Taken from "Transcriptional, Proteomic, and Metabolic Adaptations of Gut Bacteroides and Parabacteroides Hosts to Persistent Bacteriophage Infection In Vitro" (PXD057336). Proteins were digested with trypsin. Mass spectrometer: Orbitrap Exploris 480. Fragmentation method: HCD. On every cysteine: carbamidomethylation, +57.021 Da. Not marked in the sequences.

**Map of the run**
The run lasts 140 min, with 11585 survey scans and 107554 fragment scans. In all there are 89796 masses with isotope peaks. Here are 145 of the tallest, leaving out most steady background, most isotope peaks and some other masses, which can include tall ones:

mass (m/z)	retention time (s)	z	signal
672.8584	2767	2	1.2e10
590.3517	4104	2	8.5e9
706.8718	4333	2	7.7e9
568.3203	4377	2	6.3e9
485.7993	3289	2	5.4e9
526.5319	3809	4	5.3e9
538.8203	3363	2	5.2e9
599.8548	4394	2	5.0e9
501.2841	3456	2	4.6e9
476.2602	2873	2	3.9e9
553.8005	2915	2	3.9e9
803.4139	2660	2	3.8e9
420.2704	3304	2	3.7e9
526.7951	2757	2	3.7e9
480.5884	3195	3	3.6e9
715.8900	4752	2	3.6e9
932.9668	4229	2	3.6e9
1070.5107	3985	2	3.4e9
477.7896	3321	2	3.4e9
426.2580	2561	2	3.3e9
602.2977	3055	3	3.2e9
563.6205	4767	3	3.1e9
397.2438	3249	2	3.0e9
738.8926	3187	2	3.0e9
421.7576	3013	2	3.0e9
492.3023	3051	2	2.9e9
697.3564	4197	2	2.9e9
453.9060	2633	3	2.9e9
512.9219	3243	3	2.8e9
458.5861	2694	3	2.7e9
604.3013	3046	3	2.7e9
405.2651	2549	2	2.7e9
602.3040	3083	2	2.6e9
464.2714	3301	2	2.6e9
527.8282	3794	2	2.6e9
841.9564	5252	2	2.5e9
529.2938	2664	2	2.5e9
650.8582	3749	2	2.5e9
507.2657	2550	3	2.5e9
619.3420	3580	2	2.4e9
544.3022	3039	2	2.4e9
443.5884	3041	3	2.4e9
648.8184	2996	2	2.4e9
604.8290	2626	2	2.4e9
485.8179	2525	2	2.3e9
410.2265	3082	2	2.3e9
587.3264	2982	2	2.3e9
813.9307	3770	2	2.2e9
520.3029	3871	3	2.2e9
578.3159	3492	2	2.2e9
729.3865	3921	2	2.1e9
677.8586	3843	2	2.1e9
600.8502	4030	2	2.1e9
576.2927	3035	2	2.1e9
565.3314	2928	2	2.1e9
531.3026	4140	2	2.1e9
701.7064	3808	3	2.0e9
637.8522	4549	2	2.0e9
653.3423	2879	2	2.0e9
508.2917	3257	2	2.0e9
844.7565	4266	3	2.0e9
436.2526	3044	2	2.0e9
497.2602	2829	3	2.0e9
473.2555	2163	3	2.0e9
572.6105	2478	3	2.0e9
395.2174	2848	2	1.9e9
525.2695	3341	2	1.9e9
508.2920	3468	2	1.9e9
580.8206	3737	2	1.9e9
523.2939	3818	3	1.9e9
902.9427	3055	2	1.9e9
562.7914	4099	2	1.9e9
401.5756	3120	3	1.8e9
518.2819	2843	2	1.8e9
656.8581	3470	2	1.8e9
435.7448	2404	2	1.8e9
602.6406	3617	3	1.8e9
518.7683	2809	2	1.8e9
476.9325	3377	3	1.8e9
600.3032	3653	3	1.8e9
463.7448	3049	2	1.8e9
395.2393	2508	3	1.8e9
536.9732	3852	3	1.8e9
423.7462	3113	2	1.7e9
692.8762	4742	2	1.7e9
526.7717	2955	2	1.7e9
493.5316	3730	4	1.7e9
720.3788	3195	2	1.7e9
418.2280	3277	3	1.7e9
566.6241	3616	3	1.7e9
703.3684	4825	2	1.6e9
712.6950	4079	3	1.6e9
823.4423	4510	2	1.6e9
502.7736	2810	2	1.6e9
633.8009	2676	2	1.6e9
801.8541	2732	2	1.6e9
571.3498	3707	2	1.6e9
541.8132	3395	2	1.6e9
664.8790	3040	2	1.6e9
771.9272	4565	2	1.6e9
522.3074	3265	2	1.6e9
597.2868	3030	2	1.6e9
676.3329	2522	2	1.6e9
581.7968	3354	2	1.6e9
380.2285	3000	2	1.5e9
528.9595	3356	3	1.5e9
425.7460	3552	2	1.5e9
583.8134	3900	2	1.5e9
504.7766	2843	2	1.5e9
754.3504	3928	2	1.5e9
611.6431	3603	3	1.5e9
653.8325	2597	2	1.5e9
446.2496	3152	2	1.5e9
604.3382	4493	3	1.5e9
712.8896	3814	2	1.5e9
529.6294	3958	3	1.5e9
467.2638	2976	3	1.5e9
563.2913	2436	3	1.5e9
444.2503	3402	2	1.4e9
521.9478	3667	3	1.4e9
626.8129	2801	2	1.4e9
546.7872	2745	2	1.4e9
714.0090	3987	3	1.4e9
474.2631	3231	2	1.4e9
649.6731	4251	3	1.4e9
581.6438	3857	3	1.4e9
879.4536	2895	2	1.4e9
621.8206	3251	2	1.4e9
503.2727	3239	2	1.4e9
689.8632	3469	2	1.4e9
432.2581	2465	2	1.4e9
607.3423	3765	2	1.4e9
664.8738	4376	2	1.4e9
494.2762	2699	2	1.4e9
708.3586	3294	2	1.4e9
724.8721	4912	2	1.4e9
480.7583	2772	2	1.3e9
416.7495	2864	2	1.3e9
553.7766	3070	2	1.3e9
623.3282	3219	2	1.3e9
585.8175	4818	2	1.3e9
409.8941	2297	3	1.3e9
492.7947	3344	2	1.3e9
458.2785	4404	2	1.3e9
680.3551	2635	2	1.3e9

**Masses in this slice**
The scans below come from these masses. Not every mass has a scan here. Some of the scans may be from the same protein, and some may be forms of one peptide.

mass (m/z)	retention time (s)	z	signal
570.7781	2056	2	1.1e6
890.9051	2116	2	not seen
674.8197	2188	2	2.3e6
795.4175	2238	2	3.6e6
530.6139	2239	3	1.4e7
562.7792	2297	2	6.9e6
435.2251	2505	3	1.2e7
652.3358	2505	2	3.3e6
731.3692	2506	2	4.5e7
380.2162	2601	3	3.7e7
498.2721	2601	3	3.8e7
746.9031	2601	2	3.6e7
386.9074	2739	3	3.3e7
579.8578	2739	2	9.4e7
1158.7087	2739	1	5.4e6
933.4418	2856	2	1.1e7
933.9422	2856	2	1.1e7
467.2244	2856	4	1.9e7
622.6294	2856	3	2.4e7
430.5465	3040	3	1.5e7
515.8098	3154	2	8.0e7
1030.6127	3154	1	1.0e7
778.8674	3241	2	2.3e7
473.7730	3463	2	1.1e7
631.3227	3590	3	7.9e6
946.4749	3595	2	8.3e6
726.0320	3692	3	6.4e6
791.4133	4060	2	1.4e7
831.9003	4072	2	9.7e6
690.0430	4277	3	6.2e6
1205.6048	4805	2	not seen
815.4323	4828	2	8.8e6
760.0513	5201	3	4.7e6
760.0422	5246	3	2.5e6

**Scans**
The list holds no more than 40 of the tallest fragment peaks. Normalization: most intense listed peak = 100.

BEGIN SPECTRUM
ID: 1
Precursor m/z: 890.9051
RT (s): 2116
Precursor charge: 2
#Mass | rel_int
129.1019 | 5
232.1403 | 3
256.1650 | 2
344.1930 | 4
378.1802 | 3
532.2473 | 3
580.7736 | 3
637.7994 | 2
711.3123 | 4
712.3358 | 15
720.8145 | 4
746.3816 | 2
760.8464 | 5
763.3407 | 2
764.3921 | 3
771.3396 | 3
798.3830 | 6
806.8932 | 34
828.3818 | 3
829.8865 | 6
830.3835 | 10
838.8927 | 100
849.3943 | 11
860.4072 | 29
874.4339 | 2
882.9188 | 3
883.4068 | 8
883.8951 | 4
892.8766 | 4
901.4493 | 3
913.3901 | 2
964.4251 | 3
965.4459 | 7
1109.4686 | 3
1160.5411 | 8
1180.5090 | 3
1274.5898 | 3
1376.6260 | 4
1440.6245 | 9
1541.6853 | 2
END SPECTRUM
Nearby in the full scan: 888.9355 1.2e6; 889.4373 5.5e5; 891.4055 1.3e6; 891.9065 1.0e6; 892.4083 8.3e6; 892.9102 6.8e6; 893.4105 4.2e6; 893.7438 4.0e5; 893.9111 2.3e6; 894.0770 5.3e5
Candidates, best first: no confident match

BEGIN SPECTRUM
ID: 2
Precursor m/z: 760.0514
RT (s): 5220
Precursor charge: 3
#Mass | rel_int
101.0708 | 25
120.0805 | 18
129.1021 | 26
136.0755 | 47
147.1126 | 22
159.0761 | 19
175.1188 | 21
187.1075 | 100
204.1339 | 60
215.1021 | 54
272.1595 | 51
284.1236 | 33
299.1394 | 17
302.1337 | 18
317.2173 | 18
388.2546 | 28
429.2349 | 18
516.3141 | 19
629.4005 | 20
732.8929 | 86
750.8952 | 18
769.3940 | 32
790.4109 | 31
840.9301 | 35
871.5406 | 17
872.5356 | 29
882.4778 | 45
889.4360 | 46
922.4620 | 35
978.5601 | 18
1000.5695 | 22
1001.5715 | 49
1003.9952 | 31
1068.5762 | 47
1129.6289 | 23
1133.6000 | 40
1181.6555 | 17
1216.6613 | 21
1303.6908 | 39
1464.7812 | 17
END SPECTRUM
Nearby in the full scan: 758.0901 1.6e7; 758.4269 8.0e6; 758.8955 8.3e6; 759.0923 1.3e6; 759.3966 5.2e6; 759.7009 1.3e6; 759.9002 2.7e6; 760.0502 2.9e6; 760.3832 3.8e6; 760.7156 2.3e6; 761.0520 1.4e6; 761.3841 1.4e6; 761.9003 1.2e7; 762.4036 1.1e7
Candidates, best first: {"TGIYYTDPADLSVIQETVHR": "almost certain"}
From: Multifunctional fusion protein (msrB, A0A4Q5HC66, Bacteroides intestinalis)
Identified fragments: 175.1188 [y1], 769.3940 [y6], 882.4778 [y7], 1068.5762 [y9], 1181.6555 [y10], 1464.7812 [y13], 732.8929 [y13 2+], 790.4109 [y14 2+], 840.9301 [y15 2+], 922.4620 [y16 2+], 1003.9952 [y17 2+], 159.0761 [b2], 272.1595 [b3], 284.1236 [internal-DPA], 101.0708 [imm(Q)], 136.0755 [imm(Y)]
Probable second peptide in the scan: DVSSQEELLQALGK (2+, m/z 758.89): 147.1126 [y1], 204.1339 [y2], 215.1021 [b2], 302.1337 [b3], 317.2173 [y3], 388.2546 [y4], 516.3141 [y5], 629.4005 [y6], 1000.5695 [y9]

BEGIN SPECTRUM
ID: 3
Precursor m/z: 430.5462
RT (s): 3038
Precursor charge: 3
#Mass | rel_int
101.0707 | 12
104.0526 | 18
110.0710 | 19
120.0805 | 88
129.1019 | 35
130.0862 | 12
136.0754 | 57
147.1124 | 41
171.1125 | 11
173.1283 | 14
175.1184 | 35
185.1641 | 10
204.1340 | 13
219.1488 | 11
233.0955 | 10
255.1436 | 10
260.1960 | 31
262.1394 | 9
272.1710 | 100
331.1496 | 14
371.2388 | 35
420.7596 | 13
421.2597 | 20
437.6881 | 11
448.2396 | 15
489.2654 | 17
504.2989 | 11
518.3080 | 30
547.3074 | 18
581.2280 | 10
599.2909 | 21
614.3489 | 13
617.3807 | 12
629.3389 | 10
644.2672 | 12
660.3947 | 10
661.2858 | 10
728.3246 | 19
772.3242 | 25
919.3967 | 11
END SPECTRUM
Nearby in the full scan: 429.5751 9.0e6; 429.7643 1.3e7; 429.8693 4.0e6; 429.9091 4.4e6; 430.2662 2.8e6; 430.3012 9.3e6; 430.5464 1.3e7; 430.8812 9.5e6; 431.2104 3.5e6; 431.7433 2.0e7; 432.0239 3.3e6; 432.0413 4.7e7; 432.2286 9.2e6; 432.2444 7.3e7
Candidates, best first: {"YLHDDQFVPR": "almost certain"}
From: Bacterial membrane protein YfhO (BILFYP9_02351, A0A6N2UY51, Bacteroides intestinalis)
Identified fragments: 175.1184 [y1], 272.1710 [y2], 371.2388 [y3], 518.3080 [y4], 644.2672 [b5], 772.3242 [b6], 919.3967 [b7], 255.1436 [y2-NH3], 629.3389 [y5-NH3], 101.0707 [imm(Q)], 110.0710 [imm(H)], 120.0805 [imm(F)], 136.0754 [imm(Y)]

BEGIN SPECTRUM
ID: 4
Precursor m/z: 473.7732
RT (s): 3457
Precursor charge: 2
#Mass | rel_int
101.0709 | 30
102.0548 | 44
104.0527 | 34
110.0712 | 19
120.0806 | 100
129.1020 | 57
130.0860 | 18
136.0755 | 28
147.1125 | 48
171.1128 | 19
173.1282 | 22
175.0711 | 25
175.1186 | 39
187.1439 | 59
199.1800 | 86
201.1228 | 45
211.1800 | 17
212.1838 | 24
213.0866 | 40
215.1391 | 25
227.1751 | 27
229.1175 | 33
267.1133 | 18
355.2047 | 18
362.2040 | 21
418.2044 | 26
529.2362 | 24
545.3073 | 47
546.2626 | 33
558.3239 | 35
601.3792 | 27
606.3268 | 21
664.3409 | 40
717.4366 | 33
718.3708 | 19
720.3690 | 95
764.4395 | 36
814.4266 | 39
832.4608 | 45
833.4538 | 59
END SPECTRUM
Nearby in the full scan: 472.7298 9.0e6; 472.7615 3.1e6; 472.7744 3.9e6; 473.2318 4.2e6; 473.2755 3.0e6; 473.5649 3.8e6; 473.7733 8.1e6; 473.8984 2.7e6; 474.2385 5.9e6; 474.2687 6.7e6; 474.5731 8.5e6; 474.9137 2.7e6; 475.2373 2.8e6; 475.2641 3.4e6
Candidates, best first: {"ILNMLNTK": "almost certain"}
From: Bacterial membrane protein YfhO (BILFYP9_02351, A0A6N2UY51, Bacteroides intestinalis)
Identified fragments: 147.1125 [y1], 362.2040 [y3], 606.3268 [y5], 720.3690 [y6], 833.4538 [y7], 227.1751 [b2], 129.1020 [y1-H2O], 130.0860 [y1-NH3], 199.1800 [a2], 104.0527 [imm(M)]

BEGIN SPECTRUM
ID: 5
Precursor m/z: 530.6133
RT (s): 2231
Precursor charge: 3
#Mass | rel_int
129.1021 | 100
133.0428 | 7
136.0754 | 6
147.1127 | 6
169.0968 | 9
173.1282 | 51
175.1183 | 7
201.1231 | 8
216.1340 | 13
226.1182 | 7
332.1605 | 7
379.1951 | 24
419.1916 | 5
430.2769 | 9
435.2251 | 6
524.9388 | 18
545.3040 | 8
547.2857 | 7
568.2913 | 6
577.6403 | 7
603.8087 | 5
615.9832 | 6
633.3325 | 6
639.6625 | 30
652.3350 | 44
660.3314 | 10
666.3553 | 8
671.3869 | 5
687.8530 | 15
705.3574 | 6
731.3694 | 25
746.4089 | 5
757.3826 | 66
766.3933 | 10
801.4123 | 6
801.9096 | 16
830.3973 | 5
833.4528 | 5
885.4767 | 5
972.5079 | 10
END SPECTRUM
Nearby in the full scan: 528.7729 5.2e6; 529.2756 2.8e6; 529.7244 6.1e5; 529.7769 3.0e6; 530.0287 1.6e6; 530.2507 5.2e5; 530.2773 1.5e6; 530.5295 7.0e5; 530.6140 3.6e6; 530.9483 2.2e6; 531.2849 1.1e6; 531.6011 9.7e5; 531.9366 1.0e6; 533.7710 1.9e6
Candidates, best first: {"KSAPAYSKPDDAALR": "almost certain"}
From: Multifunctional fusion protein (msrB, A0A4Q5HC66, Bacteroides intestinalis)
Identified fragments: 175.1183 [y1], 430.2769 [y4], 545.3040 [y5], 660.3314 [y6], 757.3826 [y7], 379.1951 [y7 2+], 885.4767 [y8], 972.5079 [y9], 568.2913 [y10 2+], 603.8087 [y11 2+], 652.3350 [y12 2+], 435.2251 [y12 3+], 687.8530 [y13 2+], 731.3694 [y14 2+], 216.1340 [b2], 705.3574 [b7], 833.4528 [b8], 524.9388 [prec-NH3 3+], 169.0968 [internal-AP], 332.1605 [internal-PAY], 419.1916 [internal-PAYS], 547.2857 [internal-PAYSK], 136.0754 [imm(Y)]

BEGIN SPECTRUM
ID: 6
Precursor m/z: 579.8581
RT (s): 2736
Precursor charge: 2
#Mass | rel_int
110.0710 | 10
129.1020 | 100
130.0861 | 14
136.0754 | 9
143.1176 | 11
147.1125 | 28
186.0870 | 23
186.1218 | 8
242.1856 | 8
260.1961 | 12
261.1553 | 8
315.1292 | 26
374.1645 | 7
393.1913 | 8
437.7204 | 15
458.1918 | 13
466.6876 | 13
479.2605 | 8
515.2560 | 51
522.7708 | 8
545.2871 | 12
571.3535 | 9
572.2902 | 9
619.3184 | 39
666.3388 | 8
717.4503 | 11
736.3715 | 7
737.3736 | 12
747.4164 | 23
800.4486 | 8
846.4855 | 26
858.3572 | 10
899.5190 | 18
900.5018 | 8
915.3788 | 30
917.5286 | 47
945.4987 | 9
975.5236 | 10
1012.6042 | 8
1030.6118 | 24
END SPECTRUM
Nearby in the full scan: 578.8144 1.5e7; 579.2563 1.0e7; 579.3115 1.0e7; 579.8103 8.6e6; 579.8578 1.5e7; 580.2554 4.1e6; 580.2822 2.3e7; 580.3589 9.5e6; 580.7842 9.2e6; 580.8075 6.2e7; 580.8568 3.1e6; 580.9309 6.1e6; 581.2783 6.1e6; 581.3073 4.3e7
Candidates, best first: {"KLAEGTVTVIK": "almost certain"}
From: Nitroreductase family protein (EAJ06_11560, A0A415AR45, Bacteroides intestinalis)
Identified fragments: 147.1125 [y1], 260.1961 [y2], 717.4503 [y7], 846.4855 [y8], 917.5286 [y9], 1030.6118 [y10], 242.1856 [b2], 800.4486 [b8], 899.5190 [b9], 1012.6042 [b10], 129.1020 [y1-H2O], 130.0861 [y1-NH3], 900.5018 [y9-NH3]

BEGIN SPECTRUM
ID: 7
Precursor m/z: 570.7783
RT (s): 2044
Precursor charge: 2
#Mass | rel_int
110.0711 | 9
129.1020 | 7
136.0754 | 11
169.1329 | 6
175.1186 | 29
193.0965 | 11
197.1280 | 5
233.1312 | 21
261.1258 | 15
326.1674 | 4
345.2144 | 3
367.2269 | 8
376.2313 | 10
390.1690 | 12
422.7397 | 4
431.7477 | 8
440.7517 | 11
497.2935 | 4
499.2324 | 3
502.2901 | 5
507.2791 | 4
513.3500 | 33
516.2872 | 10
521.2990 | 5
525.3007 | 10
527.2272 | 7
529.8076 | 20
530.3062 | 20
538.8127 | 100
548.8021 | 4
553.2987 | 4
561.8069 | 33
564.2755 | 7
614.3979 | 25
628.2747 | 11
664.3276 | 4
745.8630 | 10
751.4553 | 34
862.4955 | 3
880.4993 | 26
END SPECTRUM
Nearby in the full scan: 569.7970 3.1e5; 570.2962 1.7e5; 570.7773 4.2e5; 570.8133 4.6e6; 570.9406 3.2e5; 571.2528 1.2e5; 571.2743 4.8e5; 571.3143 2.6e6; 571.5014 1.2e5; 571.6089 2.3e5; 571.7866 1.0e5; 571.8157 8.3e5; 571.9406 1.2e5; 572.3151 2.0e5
Candidates, best first: unassigned
Part of the spectrum fits: M(+15.99)LEHTPIKR (2+, m/z 570.81): 175.1186 [y1], 261.1258 [b2], 390.1690 [b3], 513.3500 [y4], 527.2272 [b4], 614.3979 [y5], 628.2747 [b5], 751.4553 [y6], 880.4993 [y7]

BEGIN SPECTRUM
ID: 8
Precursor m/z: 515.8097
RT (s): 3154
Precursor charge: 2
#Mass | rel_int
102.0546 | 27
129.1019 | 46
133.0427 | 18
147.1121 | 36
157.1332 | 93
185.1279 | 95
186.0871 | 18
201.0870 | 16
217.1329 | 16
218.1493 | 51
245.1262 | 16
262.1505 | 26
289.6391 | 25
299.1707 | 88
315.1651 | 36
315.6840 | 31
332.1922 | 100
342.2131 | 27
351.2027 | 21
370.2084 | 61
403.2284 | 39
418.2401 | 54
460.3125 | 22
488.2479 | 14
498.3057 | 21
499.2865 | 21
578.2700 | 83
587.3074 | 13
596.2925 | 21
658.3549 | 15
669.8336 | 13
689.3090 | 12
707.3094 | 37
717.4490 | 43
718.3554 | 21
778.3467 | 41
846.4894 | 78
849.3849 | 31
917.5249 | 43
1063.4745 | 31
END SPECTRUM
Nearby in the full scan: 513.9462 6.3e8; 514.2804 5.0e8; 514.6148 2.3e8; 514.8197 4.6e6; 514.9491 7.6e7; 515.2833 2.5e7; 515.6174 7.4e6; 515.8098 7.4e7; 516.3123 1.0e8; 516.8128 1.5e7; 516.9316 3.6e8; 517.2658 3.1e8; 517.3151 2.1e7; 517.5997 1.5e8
Against scan 6, the neutral mass is about 128.10 Da lighter. The peaks in common include scan 6's y1, y7, y8 and y9.
Candidates, best first: {"LAEGTVTVIK": "almost certain"}
From: Nitroreductase family protein (EAJ06_11560, A0A415AR45, Bacteroides intestinalis)
Identified fragments: 147.1121 [y1], 460.3125 [y4], 717.4490 [y7], 846.4894 [y8], 917.5249 [y9], 185.1279 [b2], 129.1019 [y1-H2O], 157.1332 [a2], 102.0546 [imm(E)]

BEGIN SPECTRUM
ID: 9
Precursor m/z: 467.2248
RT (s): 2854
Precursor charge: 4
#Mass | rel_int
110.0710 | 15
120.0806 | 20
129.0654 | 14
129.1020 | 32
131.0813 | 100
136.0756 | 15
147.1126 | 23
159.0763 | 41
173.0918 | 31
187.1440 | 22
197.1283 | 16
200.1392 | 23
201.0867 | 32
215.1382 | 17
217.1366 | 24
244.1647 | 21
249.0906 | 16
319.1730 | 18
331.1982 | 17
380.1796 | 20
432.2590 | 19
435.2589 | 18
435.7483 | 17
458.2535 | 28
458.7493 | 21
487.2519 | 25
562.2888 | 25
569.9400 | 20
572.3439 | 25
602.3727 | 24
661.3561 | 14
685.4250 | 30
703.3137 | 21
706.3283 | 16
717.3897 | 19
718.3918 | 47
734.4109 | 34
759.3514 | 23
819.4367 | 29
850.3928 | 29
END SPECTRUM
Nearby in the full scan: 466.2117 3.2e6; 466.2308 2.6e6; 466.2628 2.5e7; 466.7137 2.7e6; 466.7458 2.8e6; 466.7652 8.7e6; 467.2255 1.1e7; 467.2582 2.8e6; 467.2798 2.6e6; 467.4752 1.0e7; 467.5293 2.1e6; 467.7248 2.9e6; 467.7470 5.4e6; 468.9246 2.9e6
Candidates, best first: {"SAAGDAHLGHVFTDGPADK": "highly likely"}
From: Multifunctional fusion protein (msrB, A0A4Q5HC66, Bacteroides intestinalis)
Identified fragments: 147.1126 [y1], 487.2519 [y5], 850.3928 [y8], 569.9400 [y17 3+], 159.0763 [b2], 129.1020 [y1-H2O], 131.0813 [a2], 110.0710 [imm(H)], 120.0806 [imm(F)]

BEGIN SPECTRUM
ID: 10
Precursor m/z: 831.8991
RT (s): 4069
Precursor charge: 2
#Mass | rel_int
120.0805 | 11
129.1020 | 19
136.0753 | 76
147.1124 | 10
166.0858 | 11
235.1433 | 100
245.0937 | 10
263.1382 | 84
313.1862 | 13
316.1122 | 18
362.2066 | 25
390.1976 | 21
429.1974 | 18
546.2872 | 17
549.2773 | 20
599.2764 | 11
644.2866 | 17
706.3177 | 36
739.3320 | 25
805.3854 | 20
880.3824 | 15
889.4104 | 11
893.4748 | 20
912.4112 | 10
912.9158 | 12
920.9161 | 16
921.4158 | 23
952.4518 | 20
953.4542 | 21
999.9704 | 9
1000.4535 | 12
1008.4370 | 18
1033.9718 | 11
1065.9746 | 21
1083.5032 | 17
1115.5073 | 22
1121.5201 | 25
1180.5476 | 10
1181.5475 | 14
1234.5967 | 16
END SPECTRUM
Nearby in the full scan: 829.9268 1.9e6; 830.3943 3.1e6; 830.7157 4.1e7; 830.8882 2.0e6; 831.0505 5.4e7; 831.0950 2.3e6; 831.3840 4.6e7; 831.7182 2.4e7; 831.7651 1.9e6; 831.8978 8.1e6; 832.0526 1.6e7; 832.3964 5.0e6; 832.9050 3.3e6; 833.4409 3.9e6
Candidates, best first: {"ADEIILQDTDPNYR": "highly likely"}
From: Bacterial membrane protein YfhO (BILFYP9_02351, A0A6N2UY51, Bacteroides intestinalis)
Identified fragments: 549.2773 [y4], 880.3824 [y7], 1008.4370 [y8], 1121.5201 [y9], 1234.5967 [y10], 316.1122 [b3], 429.1974 [b4], 136.0753 [imm(Y)]
Probable second peptide in the scan: YVVMSAPSKDDTPM(+15.99)FVCGVNEK (3+, m/z 830.72): 147.1124 [y1], 263.1382 [b2], 362.2066 [b3], 390.1976 [y3], 546.2872 [y5], 706.3177 [y6], 805.3854 [y7], 952.4518 [y8]

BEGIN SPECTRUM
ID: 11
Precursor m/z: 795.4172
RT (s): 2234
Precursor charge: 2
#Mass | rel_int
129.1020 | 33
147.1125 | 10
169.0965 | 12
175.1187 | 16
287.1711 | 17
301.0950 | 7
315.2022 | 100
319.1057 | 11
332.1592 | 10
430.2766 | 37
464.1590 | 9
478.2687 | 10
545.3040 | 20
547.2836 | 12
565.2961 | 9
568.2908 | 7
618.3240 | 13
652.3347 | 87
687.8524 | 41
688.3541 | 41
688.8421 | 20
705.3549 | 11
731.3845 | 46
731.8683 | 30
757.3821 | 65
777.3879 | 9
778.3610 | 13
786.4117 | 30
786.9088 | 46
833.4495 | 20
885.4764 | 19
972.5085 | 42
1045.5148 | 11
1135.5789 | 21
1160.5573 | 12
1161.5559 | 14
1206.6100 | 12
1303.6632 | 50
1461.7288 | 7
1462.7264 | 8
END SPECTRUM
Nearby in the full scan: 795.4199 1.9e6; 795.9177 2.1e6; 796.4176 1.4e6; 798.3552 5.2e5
The same neutral mass as scan 5, at another charge and at about the same time. The peaks in common include that scan's y4, y5, y7, y8, y9, y10 2+, y12 2+ and y13 2+.
Candidates, best first: {"KSAPAYSKPDDAALR": "almost certain"}
From: Multifunctional fusion protein (msrB, A0A4Q5HC66, Bacteroides intestinalis)
Identified fragments: 175.1187 [y1], 430.2766 [y4], 545.3040 [y5], 757.3821 [y7], 885.4764 [y8], 972.5085 [y9], 1135.5789 [y10], 568.2908 [y10 2+], 1206.6100 [y11], 1303.6632 [y12], 652.3347 [y12 2+], 687.8524 [y13 2+], 1461.7288 [y14], 287.1711 [b3], 618.3240 [b6], 705.3549 [b7], 833.4495 [b8], 1160.5573 [b11], 786.4117 [prec-H2O 2+], 786.9088 [prec-NH3 2+], 169.0965 [internal-AP], 332.1592 [internal-PAY], 547.2836 [internal-PAYSK], 688.3541 [y13 2+ iso1], 1161.5559 [b11 iso1], 1462.7264 [y14 iso1]

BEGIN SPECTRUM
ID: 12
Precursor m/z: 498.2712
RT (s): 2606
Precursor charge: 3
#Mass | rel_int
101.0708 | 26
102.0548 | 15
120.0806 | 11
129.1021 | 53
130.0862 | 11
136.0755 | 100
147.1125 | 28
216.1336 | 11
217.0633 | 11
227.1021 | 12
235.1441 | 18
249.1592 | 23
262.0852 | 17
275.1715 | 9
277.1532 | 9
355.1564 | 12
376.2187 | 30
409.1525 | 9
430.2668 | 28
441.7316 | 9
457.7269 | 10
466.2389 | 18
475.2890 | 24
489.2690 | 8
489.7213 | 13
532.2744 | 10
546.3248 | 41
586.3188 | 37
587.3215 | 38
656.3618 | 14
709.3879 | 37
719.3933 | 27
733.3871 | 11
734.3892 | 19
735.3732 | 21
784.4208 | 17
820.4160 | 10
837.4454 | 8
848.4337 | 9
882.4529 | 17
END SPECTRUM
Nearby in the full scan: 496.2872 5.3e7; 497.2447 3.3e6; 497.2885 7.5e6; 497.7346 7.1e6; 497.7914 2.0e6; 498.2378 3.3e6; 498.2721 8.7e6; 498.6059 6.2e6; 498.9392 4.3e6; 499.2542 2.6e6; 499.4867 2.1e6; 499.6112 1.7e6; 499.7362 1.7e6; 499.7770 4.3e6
Candidates, best first: {"SKLTPEQYAVTQK": "almost certain"}
From: Multifunctional fusion protein (msrB, A0A4Q5HC66, Bacteroides intestinalis)
Identified fragments: 147.1125 [y1], 275.1715 [y2], 376.2187 [y3], 475.2890 [y4], 546.3248 [y5], 709.3879 [y6], 837.4454 [y7], 532.2744 [y9 2+], 216.1336 [b2], 430.2668 [b4], 656.3618 [b6], 784.4208 [b7], 129.1021 [y1-H2O], 130.0862 [y1-NH3], 820.4160 [y7-NH3], 227.1021 [internal-PE], 101.0708 [imm(Q)], 102.0548 [imm(E)], 136.0755 [imm(Y)]
Probable second peptide in the scan: M(+15.99)NFPENVK (2+, m/z 497.74): 262.0852 [b2], 409.1525 [b3], 489.2690 [y4], 586.3188 [y5], 733.3871 [y6]

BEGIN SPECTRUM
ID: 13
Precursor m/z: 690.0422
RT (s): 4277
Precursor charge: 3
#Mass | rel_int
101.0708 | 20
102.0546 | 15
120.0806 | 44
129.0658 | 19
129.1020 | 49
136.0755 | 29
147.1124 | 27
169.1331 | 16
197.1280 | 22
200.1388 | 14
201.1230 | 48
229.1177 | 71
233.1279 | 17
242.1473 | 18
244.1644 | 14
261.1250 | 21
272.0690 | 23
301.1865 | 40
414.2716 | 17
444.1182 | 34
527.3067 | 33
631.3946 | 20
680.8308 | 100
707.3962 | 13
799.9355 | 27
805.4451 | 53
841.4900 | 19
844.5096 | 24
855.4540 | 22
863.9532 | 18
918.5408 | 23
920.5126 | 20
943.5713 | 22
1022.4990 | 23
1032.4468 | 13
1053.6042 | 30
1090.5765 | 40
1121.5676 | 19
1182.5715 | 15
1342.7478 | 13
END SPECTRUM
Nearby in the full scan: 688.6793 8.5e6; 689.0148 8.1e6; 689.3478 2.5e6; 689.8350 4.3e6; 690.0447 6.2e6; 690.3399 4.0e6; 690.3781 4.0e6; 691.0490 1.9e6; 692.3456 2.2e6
Candidates, best first: not identified

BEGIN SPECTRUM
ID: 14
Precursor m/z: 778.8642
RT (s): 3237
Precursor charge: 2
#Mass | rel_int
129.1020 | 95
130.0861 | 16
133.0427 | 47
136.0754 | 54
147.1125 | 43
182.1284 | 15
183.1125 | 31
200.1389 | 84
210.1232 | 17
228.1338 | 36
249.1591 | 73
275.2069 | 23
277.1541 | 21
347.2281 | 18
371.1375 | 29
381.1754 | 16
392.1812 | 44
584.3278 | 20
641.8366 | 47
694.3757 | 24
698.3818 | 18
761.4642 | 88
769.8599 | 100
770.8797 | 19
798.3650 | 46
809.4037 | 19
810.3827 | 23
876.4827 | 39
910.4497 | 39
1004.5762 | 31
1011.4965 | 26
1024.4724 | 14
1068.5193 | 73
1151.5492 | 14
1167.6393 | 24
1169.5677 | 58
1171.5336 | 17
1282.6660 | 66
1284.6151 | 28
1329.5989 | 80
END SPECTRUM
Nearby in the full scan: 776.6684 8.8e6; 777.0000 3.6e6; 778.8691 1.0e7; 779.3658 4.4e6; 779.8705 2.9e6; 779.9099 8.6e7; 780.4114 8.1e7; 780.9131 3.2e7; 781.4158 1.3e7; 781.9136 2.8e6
Candidates, best first: {"QVCTGTTDFAETVK": "almost certain"}
From: Multifunctional fusion protein (msrB, A0A4Q5HC66, Bacteroides intestinalis)
Identified fragments: 147.1125 [y1], 347.2281 [y3], 694.3757 [y6], 809.4037 [y7], 910.4497 [y8], 1011.4965 [y9], 1068.5193 [y10], 1169.5677 [y11], 1329.5989 [y12], 228.1338 [b2], 129.1020 [y1-H2O], 130.0861 [y1-NH3], 1151.5492 [y11-H2O], 210.1232 [b2-H2O], 371.1375 [b3-NH3], 200.1389 [a2], 769.8599 [prec-H2O 2+], 133.0427 [imm(C(cam))]

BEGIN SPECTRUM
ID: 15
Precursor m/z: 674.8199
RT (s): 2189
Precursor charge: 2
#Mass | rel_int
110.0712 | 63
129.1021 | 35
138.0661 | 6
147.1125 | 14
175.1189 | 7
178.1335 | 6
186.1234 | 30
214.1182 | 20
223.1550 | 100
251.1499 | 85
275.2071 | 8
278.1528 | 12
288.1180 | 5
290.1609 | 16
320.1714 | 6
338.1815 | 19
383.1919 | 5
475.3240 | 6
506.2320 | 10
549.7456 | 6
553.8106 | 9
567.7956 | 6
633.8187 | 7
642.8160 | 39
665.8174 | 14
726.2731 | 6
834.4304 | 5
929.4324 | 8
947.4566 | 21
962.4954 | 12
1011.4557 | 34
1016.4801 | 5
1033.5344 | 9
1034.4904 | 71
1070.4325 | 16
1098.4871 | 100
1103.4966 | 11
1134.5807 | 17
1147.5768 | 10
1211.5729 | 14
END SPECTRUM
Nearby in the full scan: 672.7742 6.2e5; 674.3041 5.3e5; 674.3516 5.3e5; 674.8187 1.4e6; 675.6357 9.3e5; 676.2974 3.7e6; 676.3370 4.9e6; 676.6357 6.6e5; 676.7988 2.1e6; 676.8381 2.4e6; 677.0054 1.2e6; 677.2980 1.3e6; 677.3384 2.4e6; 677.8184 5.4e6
Candidates, best first: {"HISPEM(+15.99)QATYR": "almost certain"}
From: Bacterial membrane protein YfhO (BILFYP9_02351, A0A6N2UY51, Bacteroides intestinalis)
Identified fragments: 175.1189 [y1], 1098.4871 [y9], 549.7456 [y9 2+], 1211.5729 [y10], 251.1499 [b2], 338.1815 [b3], 1011.4557 [b9], 506.2320 [b9 2+], 947.4566 [y8-CH4SO], 1034.4904 [y9-CH4SO], 1147.5768 [y10-CH4SO], 320.1714 [b3-H2O], 223.1550 [a2], 642.8160 [prec-CH4SO 2+], 665.8174 [prec-H2O 2+], 110.0712 [imm(H)]

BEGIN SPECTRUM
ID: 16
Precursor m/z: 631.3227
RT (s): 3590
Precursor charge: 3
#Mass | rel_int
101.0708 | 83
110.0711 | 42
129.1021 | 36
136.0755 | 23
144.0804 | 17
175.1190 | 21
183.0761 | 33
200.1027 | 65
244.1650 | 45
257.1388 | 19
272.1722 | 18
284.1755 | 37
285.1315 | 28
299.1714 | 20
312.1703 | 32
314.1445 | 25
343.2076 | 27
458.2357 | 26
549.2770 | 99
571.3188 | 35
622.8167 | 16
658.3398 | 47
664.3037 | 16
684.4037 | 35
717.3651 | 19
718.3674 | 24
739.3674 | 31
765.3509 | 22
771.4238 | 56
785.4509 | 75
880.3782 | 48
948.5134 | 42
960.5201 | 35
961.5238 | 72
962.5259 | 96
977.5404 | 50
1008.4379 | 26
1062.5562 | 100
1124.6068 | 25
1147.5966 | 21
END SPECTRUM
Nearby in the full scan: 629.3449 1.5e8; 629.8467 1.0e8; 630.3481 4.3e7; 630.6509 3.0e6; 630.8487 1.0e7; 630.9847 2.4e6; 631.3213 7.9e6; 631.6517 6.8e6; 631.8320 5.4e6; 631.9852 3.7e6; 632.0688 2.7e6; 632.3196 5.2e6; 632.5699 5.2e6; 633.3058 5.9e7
Relative to scan 10, the neutral mass is about 229.16 Da heavier. Recurring here: that scan's y4, y7 and y8.
Candidates, best first: {"TKADEIILQDTDPNYR": "highly likely"}
From: Bacterial membrane protein YfhO (BILFYP9_02351, A0A6N2UY51, Bacteroides intestinalis)
Identified fragments: 175.1190 [y1], 549.2770 [y4], 664.3037 [y5], 765.3509 [y6], 880.3782 [y7], 1008.4379 [y8], 658.3398 [b6], 771.4238 [b7], 101.0708 [imm(Q)], 136.0755 [imm(Y)]

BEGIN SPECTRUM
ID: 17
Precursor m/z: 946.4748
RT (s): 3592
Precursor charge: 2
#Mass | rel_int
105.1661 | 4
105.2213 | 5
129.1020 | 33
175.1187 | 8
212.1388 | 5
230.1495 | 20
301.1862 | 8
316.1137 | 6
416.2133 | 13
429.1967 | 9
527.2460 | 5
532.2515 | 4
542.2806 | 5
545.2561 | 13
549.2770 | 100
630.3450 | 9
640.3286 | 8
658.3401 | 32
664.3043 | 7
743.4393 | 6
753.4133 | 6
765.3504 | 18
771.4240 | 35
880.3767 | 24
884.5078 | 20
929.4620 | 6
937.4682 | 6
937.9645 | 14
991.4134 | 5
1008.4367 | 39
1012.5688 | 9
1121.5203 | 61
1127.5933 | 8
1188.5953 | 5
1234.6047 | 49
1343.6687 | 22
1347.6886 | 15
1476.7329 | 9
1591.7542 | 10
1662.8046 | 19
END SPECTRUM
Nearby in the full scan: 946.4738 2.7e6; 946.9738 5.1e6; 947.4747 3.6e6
Same neutral mass as scan 16, in a different charge state and at about the same time. The peaks in common include that scan's b6, b7, y1, y4, y5, y6, y7 and y8.
Candidates, best first: {"TKADEIILQDTDPNYR": "almost certain"}
From: Bacterial membrane protein YfhO (BILFYP9_02351, A0A6N2UY51, Bacteroides intestinalis)
Identified fragments: 175.1187 [y1], 549.2770 [y4], 664.3043 [y5], 765.3504 [y6], 880.3767 [y7], 1008.4367 [y8], 1121.5203 [y9], 1234.6047 [y10], 1347.6886 [y11], 1476.7329 [y12], 1591.7542 [y13], 1662.8046 [y14], 230.1495 [b2], 301.1862 [b3], 416.2133 [b4], 545.2561 [b5], 658.3401 [b6], 771.4240 [b7], 884.5078 [b8], 1012.5688 [b9], 1127.5933 [b10], 1343.6687 [b12], 532.2515 [y4-NH3], 991.4134 [y8-NH3], 212.1388 [b2-H2O], 527.2460 [b5-H2O], 640.3286 [b6-H2O], 753.4133 [b7-H2O], 630.3450 [a6], 937.4682 [prec-H2O 2+], 937.9645 [prec-NH3 2+], 316.1137 [internal-ADE], 429.1967 [internal-ADEI]

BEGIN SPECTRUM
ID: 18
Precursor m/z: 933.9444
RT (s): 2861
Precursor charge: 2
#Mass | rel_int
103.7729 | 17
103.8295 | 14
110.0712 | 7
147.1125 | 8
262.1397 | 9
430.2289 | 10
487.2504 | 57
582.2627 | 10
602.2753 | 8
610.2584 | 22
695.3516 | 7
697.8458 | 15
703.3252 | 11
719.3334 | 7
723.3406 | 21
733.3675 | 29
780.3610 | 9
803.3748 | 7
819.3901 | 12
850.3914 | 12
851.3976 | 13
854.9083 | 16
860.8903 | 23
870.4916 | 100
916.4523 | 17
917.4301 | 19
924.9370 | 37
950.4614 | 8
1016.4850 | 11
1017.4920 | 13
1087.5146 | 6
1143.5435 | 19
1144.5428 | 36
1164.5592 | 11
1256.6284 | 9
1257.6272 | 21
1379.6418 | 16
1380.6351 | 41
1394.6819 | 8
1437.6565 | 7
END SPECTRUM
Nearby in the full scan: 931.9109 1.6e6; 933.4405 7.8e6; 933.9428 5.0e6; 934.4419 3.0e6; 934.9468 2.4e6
Candidates, best first: {"SAAGDAHLGHVFTDGPADK picked at isotope +1": "almost certain"}
From: Multifunctional fusion protein (msrB, A0A4Q5HC66, Bacteroides intestinalis)
Identified fragments: 147.1125 [y1], 262.1397 [y2], 430.2289 [y4], 487.2504 [y5], 602.2753 [y6], 703.3252 [y7], 850.3914 [y8], 1143.5435 [y11], 1256.6284 [y12], 610.2584 [b7], 723.3406 [b8], 780.3610 [b9], 917.4301 [b10], 1016.4850 [b11], 1379.6418 [b14], 582.2627 [a7], 924.9370 [prec-NH3 2+], 110.0712 [imm(H)], 851.3976 [y8 iso1], 1017.4920 [b11 iso1], 1144.5428 [y11 iso1], 1257.6272 [y12 iso1], 1380.6351 [b14 iso1]

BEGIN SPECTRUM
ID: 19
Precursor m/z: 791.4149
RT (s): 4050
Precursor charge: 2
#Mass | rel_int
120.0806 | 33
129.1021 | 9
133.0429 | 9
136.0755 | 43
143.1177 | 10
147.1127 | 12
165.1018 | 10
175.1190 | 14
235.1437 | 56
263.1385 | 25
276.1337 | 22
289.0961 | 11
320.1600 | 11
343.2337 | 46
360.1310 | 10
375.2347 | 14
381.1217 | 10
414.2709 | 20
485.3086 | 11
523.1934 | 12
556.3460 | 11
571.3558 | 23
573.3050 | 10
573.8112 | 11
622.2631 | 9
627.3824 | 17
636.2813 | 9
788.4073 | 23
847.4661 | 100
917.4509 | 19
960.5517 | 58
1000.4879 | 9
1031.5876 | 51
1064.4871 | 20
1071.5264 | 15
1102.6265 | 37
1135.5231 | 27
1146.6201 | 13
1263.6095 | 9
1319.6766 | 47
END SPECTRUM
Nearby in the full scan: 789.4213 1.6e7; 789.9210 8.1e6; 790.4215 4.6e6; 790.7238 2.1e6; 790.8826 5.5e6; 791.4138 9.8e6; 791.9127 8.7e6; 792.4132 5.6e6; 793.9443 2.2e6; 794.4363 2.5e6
Candidates, best first: {"VYGCAALGYAAAAPVK": "highly likely"}
From: Nitroreductase family protein (EAJ06_11560, A0A415AR45, Bacteroides intestinalis)
Identified fragments: 147.1127 [y1], 343.2337 [y3], 414.2709 [y4], 485.3086 [y5], 556.3460 [y6], 627.3824 [y7], 847.4661 [y9], 960.5517 [y10], 1031.5876 [y11], 1102.6265 [y12], 1319.6766 [y14], 263.1385 [b2], 320.1600 [b3], 622.2631 [b6], 129.1021 [y1-H2O], 235.1437 [a2], 289.0961 [internal-GCA], 360.1310 [internal-GCAA], 381.1217 [internal-YGC], 133.0429 [imm(C(cam))], 136.0755 [imm(Y)]
Probable second peptide in the scan: GIFQAM(+15.99)EGCPVTVR (2+, m/z 790.88): 175.1190 [y1], 375.2347 [y3], 571.3558 [y5], 788.4073 [y7], 917.4509 [y8], 1064.4871 [y9], 1135.5231 [y10]

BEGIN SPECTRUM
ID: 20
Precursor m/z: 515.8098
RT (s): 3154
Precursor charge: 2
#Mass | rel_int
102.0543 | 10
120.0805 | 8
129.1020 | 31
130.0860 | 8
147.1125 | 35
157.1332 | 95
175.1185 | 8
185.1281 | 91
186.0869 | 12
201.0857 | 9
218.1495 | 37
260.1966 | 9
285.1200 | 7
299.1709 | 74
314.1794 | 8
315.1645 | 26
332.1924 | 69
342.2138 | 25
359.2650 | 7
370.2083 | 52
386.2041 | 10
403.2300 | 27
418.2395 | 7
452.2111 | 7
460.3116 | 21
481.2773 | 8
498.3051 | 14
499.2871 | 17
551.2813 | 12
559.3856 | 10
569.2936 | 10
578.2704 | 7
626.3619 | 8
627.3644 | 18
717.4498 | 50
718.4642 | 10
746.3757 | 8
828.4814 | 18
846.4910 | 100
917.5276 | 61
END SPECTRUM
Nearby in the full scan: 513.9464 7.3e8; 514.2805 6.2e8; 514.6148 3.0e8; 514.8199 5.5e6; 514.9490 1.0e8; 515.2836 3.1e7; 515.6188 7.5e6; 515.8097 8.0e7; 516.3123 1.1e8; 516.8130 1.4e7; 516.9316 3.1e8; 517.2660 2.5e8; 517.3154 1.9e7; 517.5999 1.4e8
The same precursor as scan 8 and at about the same time. Recurring here: scan 8's b2, y1, y4, y7, y8 and y9.
Candidates, best first: {"LAEGTVTVIK": "almost certain"}
From: Nitroreductase family protein (EAJ06_11560, A0A415AR45, Bacteroides intestinalis)
Identified fragments: 147.1125 [y1], 260.1966 [y2], 359.2650 [y3], 460.3116 [y4], 559.3856 [y5], 717.4498 [y7], 846.4910 [y8], 917.5276 [y9], 185.1281 [b2], 129.1020 [y1-H2O], 130.0860 [y1-NH3], 828.4814 [y8-H2O], 157.1332 [a2], 201.0857 [internal-AE], 102.0543 [imm(E)]

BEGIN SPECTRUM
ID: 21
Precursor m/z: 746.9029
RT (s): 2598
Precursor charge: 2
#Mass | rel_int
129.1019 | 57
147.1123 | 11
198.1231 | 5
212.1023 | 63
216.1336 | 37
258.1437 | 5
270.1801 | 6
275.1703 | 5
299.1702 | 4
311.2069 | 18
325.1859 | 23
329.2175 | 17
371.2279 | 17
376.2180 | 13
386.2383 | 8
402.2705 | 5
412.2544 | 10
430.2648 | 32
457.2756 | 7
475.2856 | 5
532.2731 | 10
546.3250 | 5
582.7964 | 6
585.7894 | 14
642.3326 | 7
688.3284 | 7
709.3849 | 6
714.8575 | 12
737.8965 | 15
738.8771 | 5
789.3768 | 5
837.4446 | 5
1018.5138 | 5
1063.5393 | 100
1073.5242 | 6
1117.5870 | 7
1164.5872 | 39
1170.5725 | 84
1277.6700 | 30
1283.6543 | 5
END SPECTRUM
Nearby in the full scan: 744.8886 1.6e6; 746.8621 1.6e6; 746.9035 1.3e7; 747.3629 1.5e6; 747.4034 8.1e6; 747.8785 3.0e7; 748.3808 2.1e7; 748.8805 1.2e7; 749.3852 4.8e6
The same neutral mass as scan 12, at another charge and at about the same time. Shared peaks include that scan's y1, y2, y3, y4, y5, y6, y7 and y9 2+.
Candidates, best first: {"SKLTPEQYAVTQK": "almost certain"}
From: Multifunctional fusion protein (msrB, A0A4Q5HC66, Bacteroides intestinalis)
Identified fragments: 147.1123 [y1], 275.1703 [y2], 376.2180 [y3], 475.2856 [y4], 546.3250 [y5], 709.3849 [y6], 837.4446 [y7], 1063.5393 [y9], 532.2731 [y9 2+], 1164.5872 [y10], 582.7964 [y10 2+], 1277.6700 [y11], 216.1336 [b2], 329.2175 [b3], 430.2648 [b4], 1018.5138 [b9], 1117.5870 [b10], 129.1019 [y1-H2O], 258.1437 [y2-NH3], 457.2756 [y4-H2O], 198.1231 [b2-H2O], 311.2069 [b3-H2O], 412.2544 [b4-H2O], 402.2705 [a4], 737.8965 [prec-H2O 2+], 688.3284 [internal-PEQYAV]

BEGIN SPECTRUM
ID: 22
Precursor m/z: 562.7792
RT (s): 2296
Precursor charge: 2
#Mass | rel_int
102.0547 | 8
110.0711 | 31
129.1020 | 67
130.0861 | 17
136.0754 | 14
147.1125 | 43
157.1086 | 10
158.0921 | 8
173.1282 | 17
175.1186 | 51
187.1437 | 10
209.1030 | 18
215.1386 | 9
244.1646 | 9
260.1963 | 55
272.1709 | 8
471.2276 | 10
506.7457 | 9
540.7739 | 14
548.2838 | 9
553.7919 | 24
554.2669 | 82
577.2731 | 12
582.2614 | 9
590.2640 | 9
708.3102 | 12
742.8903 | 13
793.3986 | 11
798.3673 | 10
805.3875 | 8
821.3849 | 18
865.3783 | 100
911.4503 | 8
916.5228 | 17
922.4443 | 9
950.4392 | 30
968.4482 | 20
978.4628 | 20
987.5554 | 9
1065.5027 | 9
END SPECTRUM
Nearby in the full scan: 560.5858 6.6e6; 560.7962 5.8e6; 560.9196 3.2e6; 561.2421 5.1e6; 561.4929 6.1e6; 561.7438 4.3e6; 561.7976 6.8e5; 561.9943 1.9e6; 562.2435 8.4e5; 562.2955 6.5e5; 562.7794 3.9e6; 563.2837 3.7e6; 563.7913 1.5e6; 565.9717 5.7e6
Candidates, best first: {"RYQEMIER": "highly likely"}
From: Bacterial membrane protein YfhO (BILFYP9_02351, A0A6N2UY51, Bacteroides intestinalis)
Identified fragments: 175.1186 [y1], 548.2838 [y4], 805.3875 [y6], 968.4482 [y7], 577.2731 [b4], 708.3102 [b5], 821.3849 [b6], 950.4392 [b7], 157.1086 [y1-H2O], 158.0921 [y1-NH3], 793.3986 [a6], 922.4443 [a7], 554.2669 [prec-NH3 2+], 102.0547 [imm(E)], 136.0754 [imm(Y)]

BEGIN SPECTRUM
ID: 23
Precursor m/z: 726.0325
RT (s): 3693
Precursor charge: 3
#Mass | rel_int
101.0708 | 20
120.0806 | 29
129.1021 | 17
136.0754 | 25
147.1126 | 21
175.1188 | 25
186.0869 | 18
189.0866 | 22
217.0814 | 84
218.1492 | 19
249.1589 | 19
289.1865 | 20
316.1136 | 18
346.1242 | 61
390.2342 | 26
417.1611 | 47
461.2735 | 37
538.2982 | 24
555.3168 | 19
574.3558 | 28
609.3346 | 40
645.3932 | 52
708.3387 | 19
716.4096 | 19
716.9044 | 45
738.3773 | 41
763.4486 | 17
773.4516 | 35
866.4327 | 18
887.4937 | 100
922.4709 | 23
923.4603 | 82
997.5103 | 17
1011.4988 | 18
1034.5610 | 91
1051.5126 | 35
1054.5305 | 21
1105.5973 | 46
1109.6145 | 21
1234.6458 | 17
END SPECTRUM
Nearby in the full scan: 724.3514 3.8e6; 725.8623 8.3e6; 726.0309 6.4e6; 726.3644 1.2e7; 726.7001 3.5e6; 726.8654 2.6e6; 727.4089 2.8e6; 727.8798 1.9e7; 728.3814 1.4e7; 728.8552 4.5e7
Candidates, best first: {"ILFQHDTAAGAGAGQEASLYR": "highly likely"}
From: Bacterial membrane protein YfhO (BILFYP9_02351, A0A6N2UY51, Bacteroides intestinalis)
Identified fragments: 175.1188 [y1], 538.2982 [y4], 609.3346 [y5], 738.3773 [y6], 866.4327 [y7], 923.4603 [y8], 1051.5126 [y10], 997.5103 [b9], 1054.5305 [b10], 186.0869 [internal-GAG], 101.0708 [imm(Q)], 120.0806 [imm(F)], 136.0754 [imm(Y)]
Probable second peptide in the scan: TDEAFNQALATAAK (2+, m/z 725.86): 147.1126 [y1], 217.0814 [b2], 218.1492 [y2], 289.1865 [y3], 346.1242 [b3], 390.2342 [y4], 417.1611 [b4], 461.2735 [y5], 574.3558 [y6], 645.3932 [y7], 773.4516 [y8], 887.4937 [y9], 1034.5610 [y10], 1105.5973 [y11], 1234.6458 [y12]

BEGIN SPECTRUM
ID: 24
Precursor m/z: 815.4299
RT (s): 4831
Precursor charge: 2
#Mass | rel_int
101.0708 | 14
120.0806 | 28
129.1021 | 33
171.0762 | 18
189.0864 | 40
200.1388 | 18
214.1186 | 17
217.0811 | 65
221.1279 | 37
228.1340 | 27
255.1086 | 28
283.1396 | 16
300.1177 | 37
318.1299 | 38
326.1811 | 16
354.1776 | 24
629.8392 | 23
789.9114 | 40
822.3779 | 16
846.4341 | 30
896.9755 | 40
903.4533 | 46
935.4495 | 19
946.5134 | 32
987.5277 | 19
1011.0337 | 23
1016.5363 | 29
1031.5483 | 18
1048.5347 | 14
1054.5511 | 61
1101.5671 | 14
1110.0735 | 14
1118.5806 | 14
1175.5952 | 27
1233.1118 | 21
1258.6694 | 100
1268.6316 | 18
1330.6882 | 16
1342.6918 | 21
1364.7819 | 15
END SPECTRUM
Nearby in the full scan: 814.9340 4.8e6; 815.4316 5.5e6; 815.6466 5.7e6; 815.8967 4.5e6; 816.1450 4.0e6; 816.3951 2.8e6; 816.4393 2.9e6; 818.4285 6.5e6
Candidates, best first: {"GGASVPLILNETAMEK": "highly likely"}
From: Bacterial membrane protein YfhO (BILFYP9_02351, A0A6N2UY51, Bacteroides intestinalis)
Identified fragments: 935.4495 [y8], 1048.5347 [y9], 1258.6694 [y11], 629.8392 [y11 2+], 129.1021 [y1-H2O], 255.1086 [b4-H2O], 354.1776 [b5-H2O]

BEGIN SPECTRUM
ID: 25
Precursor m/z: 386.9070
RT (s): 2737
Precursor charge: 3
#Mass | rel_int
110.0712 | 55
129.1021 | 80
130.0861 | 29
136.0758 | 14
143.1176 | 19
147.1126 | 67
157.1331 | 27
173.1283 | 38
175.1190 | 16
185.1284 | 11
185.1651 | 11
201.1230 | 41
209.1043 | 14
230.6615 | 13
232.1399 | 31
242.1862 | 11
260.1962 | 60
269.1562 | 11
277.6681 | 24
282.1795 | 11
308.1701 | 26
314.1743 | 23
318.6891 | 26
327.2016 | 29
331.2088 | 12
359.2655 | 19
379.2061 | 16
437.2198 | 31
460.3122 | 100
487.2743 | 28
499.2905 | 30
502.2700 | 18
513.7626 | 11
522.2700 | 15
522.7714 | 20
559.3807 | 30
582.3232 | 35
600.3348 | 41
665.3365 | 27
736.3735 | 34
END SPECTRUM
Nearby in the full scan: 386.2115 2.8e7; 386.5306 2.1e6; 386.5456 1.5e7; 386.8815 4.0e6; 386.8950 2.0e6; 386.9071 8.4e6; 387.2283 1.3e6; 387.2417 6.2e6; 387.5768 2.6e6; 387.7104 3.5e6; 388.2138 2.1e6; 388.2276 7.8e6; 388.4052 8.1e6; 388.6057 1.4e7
The same neutral mass as scan 6, at another charge and at about the same time. Shared peaks include scan 6's b2, y1 and y2.
Candidates, best first: {"KLAEGTVTVIK": "almost certain"}
From: Nitroreductase family protein (EAJ06_11560, A0A415AR45, Bacteroides intestinalis)
Identified fragments: 147.1126 [y1], 260.1962 [y2], 359.2655 [y3], 460.3122 [y4], 230.6615 [y4 2+], 559.3807 [y5], 242.1862 [b2], 499.2905 [b5], 600.3348 [b6], 129.1021 [y1-H2O], 130.0861 [y1-NH3], 582.3232 [b6-H2O]
Probable second peptide in the scan: LGIHAYGNVGR (3+, m/z 386.21): 175.1190 [y1], 232.1399 [y2], 331.2088 [y3], 502.2700 [y5], 665.3365 [y6], 736.3735 [y7]

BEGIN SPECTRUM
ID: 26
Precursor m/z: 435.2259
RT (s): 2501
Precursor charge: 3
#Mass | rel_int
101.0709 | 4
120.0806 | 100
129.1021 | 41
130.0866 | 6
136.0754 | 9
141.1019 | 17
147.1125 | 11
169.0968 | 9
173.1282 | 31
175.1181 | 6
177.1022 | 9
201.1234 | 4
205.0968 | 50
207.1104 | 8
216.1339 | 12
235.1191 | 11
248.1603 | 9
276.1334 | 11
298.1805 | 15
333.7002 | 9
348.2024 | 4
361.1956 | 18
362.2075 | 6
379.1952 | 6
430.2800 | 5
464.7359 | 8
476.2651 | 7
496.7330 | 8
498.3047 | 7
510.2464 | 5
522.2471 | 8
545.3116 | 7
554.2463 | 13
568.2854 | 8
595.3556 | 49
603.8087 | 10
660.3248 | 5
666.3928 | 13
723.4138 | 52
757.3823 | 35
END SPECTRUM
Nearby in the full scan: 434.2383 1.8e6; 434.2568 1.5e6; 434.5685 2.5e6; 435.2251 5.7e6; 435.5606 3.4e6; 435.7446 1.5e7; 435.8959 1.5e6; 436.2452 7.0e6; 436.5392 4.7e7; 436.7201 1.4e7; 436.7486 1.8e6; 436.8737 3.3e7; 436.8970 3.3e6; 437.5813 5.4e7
Against scan 5, the neutral mass is about 286.16 Da lighter. The peaks in common include scan 5's y1, y4, y5, y6, y7, y7 2+, y10 2+ and y11 2+.
Candidates, best first: {"PAYSKPDDAALR": "almost certain"}
From: Multifunctional fusion protein (msrB, A0A4Q5HC66, Bacteroides intestinalis)
Identified fragments: 175.1181 [y1], 430.2800 [y4], 545.3116 [y5], 660.3248 [y6], 757.3823 [y7], 379.1952 [y7 2+], 568.2854 [y10 2+], 603.8087 [y11 2+], 169.0968 [b2], 141.1019 [a2], 136.0754 [imm(Y)]

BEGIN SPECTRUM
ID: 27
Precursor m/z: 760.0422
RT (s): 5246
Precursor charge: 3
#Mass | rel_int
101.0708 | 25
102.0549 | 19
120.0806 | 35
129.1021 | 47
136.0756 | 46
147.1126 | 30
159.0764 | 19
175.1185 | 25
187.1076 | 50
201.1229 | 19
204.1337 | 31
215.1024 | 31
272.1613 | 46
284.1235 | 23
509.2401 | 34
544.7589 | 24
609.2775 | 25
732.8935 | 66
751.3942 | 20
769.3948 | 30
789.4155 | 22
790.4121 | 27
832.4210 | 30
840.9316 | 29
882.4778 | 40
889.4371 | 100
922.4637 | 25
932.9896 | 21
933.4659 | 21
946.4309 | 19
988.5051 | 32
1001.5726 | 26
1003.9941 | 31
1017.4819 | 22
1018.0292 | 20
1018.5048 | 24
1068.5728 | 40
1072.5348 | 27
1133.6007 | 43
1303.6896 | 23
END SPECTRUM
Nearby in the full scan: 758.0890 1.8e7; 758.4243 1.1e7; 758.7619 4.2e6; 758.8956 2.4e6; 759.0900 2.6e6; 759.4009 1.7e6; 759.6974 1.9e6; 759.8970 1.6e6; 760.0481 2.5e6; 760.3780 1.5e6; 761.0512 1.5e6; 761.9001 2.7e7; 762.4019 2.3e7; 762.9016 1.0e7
Same precursor as scan 2 and at about the same time. Recurring here: that scan's y6, y7, y9, y13 2+, y14 2+, y15 2+, y16 2+ and y17 2+.
Candidates, best first: {"TGIYYTDPADLSVIQETVHR": "highly likely"}
From: Multifunctional fusion protein (msrB, A0A4Q5HC66, Bacteroides intestinalis)
Identified fragments: 175.1185 [y1], 769.3948 [y6], 882.4778 [y7], 1068.5728 [y9], 732.8935 [y13 2+], 790.4121 [y14 2+], 840.9316 [y15 2+], 922.4637 [y16 2+], 1003.9941 [y17 2+], 159.0764 [b2], 272.1613 [b3], 832.4210 [y15-NH3 2+], 284.1235 [internal-DPA], 101.0708 [imm(Q)], 102.0549 [imm(E)], 136.0756 [imm(Y)]

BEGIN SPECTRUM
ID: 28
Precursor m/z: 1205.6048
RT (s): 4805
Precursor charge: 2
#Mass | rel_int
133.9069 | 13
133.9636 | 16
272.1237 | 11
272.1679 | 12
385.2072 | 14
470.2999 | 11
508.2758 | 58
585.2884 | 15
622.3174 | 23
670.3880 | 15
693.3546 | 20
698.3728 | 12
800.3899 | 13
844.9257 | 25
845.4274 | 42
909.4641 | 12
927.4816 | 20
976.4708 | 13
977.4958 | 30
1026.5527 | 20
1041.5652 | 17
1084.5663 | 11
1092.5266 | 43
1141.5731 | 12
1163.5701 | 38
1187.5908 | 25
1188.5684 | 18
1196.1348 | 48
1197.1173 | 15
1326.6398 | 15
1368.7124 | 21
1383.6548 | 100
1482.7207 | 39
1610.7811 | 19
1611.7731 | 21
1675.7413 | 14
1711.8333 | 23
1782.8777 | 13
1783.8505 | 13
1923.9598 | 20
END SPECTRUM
Candidates, best first: {"LIDGVEATQVGYAN(+0.98)GNIANPTYK picked at isotope +1": "highly likely"}
From: Multifunctional fusion protein (msrB, A0A4Q5HC66, Bacteroides intestinalis)
Identified fragments: 508.2758 [y4], 622.3174 [y5], 693.3546 [y6], 977.4958 [y9], 1092.5266 [y10], 1163.5701 [y11], 1326.6398 [y12], 1383.6548 [y13], 1482.7207 [y14], 1610.7811 [y15], 1711.8333 [y16], 1782.8777 [y17], 698.3728 [b7], 927.4816 [b9], 1026.5527 [b10], 909.4641 [b9-H2O], 272.1237 [internal-DGV], 385.2072 [internal-IDGV], 1611.7731 [y15 iso1]

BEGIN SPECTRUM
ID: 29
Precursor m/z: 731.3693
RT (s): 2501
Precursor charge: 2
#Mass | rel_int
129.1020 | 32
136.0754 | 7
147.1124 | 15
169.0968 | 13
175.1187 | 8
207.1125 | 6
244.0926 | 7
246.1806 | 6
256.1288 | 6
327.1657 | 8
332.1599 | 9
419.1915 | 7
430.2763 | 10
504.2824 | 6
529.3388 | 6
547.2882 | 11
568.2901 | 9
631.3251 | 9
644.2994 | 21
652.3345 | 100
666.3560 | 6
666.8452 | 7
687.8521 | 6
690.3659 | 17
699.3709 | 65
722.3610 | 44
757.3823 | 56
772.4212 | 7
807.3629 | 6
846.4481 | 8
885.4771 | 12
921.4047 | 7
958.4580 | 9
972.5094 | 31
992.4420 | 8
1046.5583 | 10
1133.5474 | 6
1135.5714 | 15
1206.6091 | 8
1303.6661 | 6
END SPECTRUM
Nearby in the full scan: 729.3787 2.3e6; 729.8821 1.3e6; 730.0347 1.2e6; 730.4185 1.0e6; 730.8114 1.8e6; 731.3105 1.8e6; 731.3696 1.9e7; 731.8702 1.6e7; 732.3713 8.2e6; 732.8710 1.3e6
Compared with scan 5, this peptide measures about 128.09 Da lighter. The peaks in common include that scan's y1, y4, y7, y8, y9, y10 2+, y12 2+ and y13 2+.
Candidates, best first: {"SAPAYSKPDDAALR": "almost certain"}
From: Multifunctional fusion protein (msrB, A0A4Q5HC66, Bacteroides intestinalis)
Identified fragments: 175.1187 [y1], 430.2763 [y4], 757.3823 [y7], 885.4771 [y8], 972.5094 [y9], 1135.5714 [y10], 568.2901 [y10 2+], 1206.6091 [y11], 1303.6661 [y12], 652.3345 [y12 2+], 687.8521 [y13 2+], 256.1288 [b3], 327.1657 [b4], 722.3610 [prec-H2O 2+], 169.0968 [internal-AP], 332.1599 [internal-PAY], 419.1915 [internal-PAYS], 547.2882 [internal-PAYSK], 136.0754 [imm(Y)]
Probable second peptide in the scan: AYSM(+15.99)ANYPAEGDR (2+, m/z 730.81): 644.2994 [y6], 807.3629 [y7], 921.4047 [y8], 992.4420 [y9]

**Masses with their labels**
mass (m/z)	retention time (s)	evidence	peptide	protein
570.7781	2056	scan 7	no label	-
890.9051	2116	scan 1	no label	-
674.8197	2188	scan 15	HISPEM(+15.99)QATYR	Bacterial membrane protein YfhO (A0A6N2UY51)
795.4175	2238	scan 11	KSAPAYSKPDDAALR	msrB
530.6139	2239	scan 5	KSAPAYSKPDDAALR	msrB
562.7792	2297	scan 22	RYQEMIER	Bacterial membrane protein YfhO (A0A6N2UY51)
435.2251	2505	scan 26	PAYSKPDDAALR	msrB
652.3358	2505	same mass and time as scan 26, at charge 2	PAYSKPDDAALR	msrB
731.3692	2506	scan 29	SAPAYSKPDDAALR	msrB
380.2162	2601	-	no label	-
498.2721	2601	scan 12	SKLTPEQYAVTQK	msrB
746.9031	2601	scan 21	SKLTPEQYAVTQK	msrB
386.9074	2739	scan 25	KLAEGTVTVIK	Nitroreductase family protein (A0A415AR45)
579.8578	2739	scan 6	KLAEGTVTVIK	Nitroreductase family protein (A0A415AR45)
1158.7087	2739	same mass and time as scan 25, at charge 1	KLAEGTVTVIK	Nitroreductase family protein (A0A415AR45)
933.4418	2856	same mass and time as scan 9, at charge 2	SAAGDAHLGHVFTDGPADK	msrB
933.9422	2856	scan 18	SAAGDAHLGHVFTDGPADK picked at isotope +1	msrB
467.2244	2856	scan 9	SAAGDAHLGHVFTDGPADK	msrB
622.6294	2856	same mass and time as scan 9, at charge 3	SAAGDAHLGHVFTDGPADK	msrB
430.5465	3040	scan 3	YLHDDQFVPR	Bacterial membrane protein YfhO (A0A6N2UY51)
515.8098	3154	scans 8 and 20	LAEGTVTVIK	Nitroreductase family protein (A0A415AR45)
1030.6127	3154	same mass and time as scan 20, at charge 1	LAEGTVTVIK	Nitroreductase family protein (A0A415AR45)
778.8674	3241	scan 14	QVCTGTTDFAETVK	msrB
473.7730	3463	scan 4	ILNMLNTK	Bacterial membrane protein YfhO (A0A6N2UY51)
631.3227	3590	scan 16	TKADEIILQDTDPNYR	Bacterial membrane protein YfhO (A0A6N2UY51)
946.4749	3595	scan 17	TKADEIILQDTDPNYR	Bacterial membrane protein YfhO (A0A6N2UY51)
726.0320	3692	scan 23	ILFQHDTAAGAGAGQEASLYR	Bacterial membrane protein YfhO (A0A6N2UY51)
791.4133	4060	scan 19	VYGCAALGYAAAAPVK	Nitroreductase family protein (A0A415AR45)
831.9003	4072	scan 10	ADEIILQDTDPNYR	Bacterial membrane protein YfhO (A0A6N2UY51)
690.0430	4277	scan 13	no label	-
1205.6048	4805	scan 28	LIDGVEATQVGYAN(+0.98)GNIANPTYK picked at isotope +1	msrB
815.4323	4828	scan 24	GGASVPLILNETAMEK	Bacterial membrane protein YfhO (A0A6N2UY51)
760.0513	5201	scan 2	TGIYYTDPADLSVIQETVHR	msrB
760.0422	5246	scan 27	TGIYYTDPADLSVIQETVHR	msrB

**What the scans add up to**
- Scans 2, 5, 9, 11, 12, 14, 18, 21, 26, 27, 28 and 29: 8 peptides of Multifunctional fusion protein (msrB, A0A4Q5HC66, Bacteroides intestinalis). These scans cover residues 53-89, 128-147, 203-230 and 301-319 of its 352 residues.
- Scans 3, 4, 10, 15, 16, 17, 22, 23 and 24: 8 peptides of Bacterial membrane protein YfhO (BILFYP9_02351, A0A6N2UY51, Bacteroides intestinalis). These scans cover residues 31-51, 296-311, 547-556, 566-581, 612-630 and 649-656 of its 837 residues.
- Scans 6, 8, 19, 20 and 25: 3 peptides of Nitroreductase family protein (EAJ06_11560, A0A415AR45, Bacteroides intestinalis). These scans cover residues 158-173 and 176-186 of its 186 residues.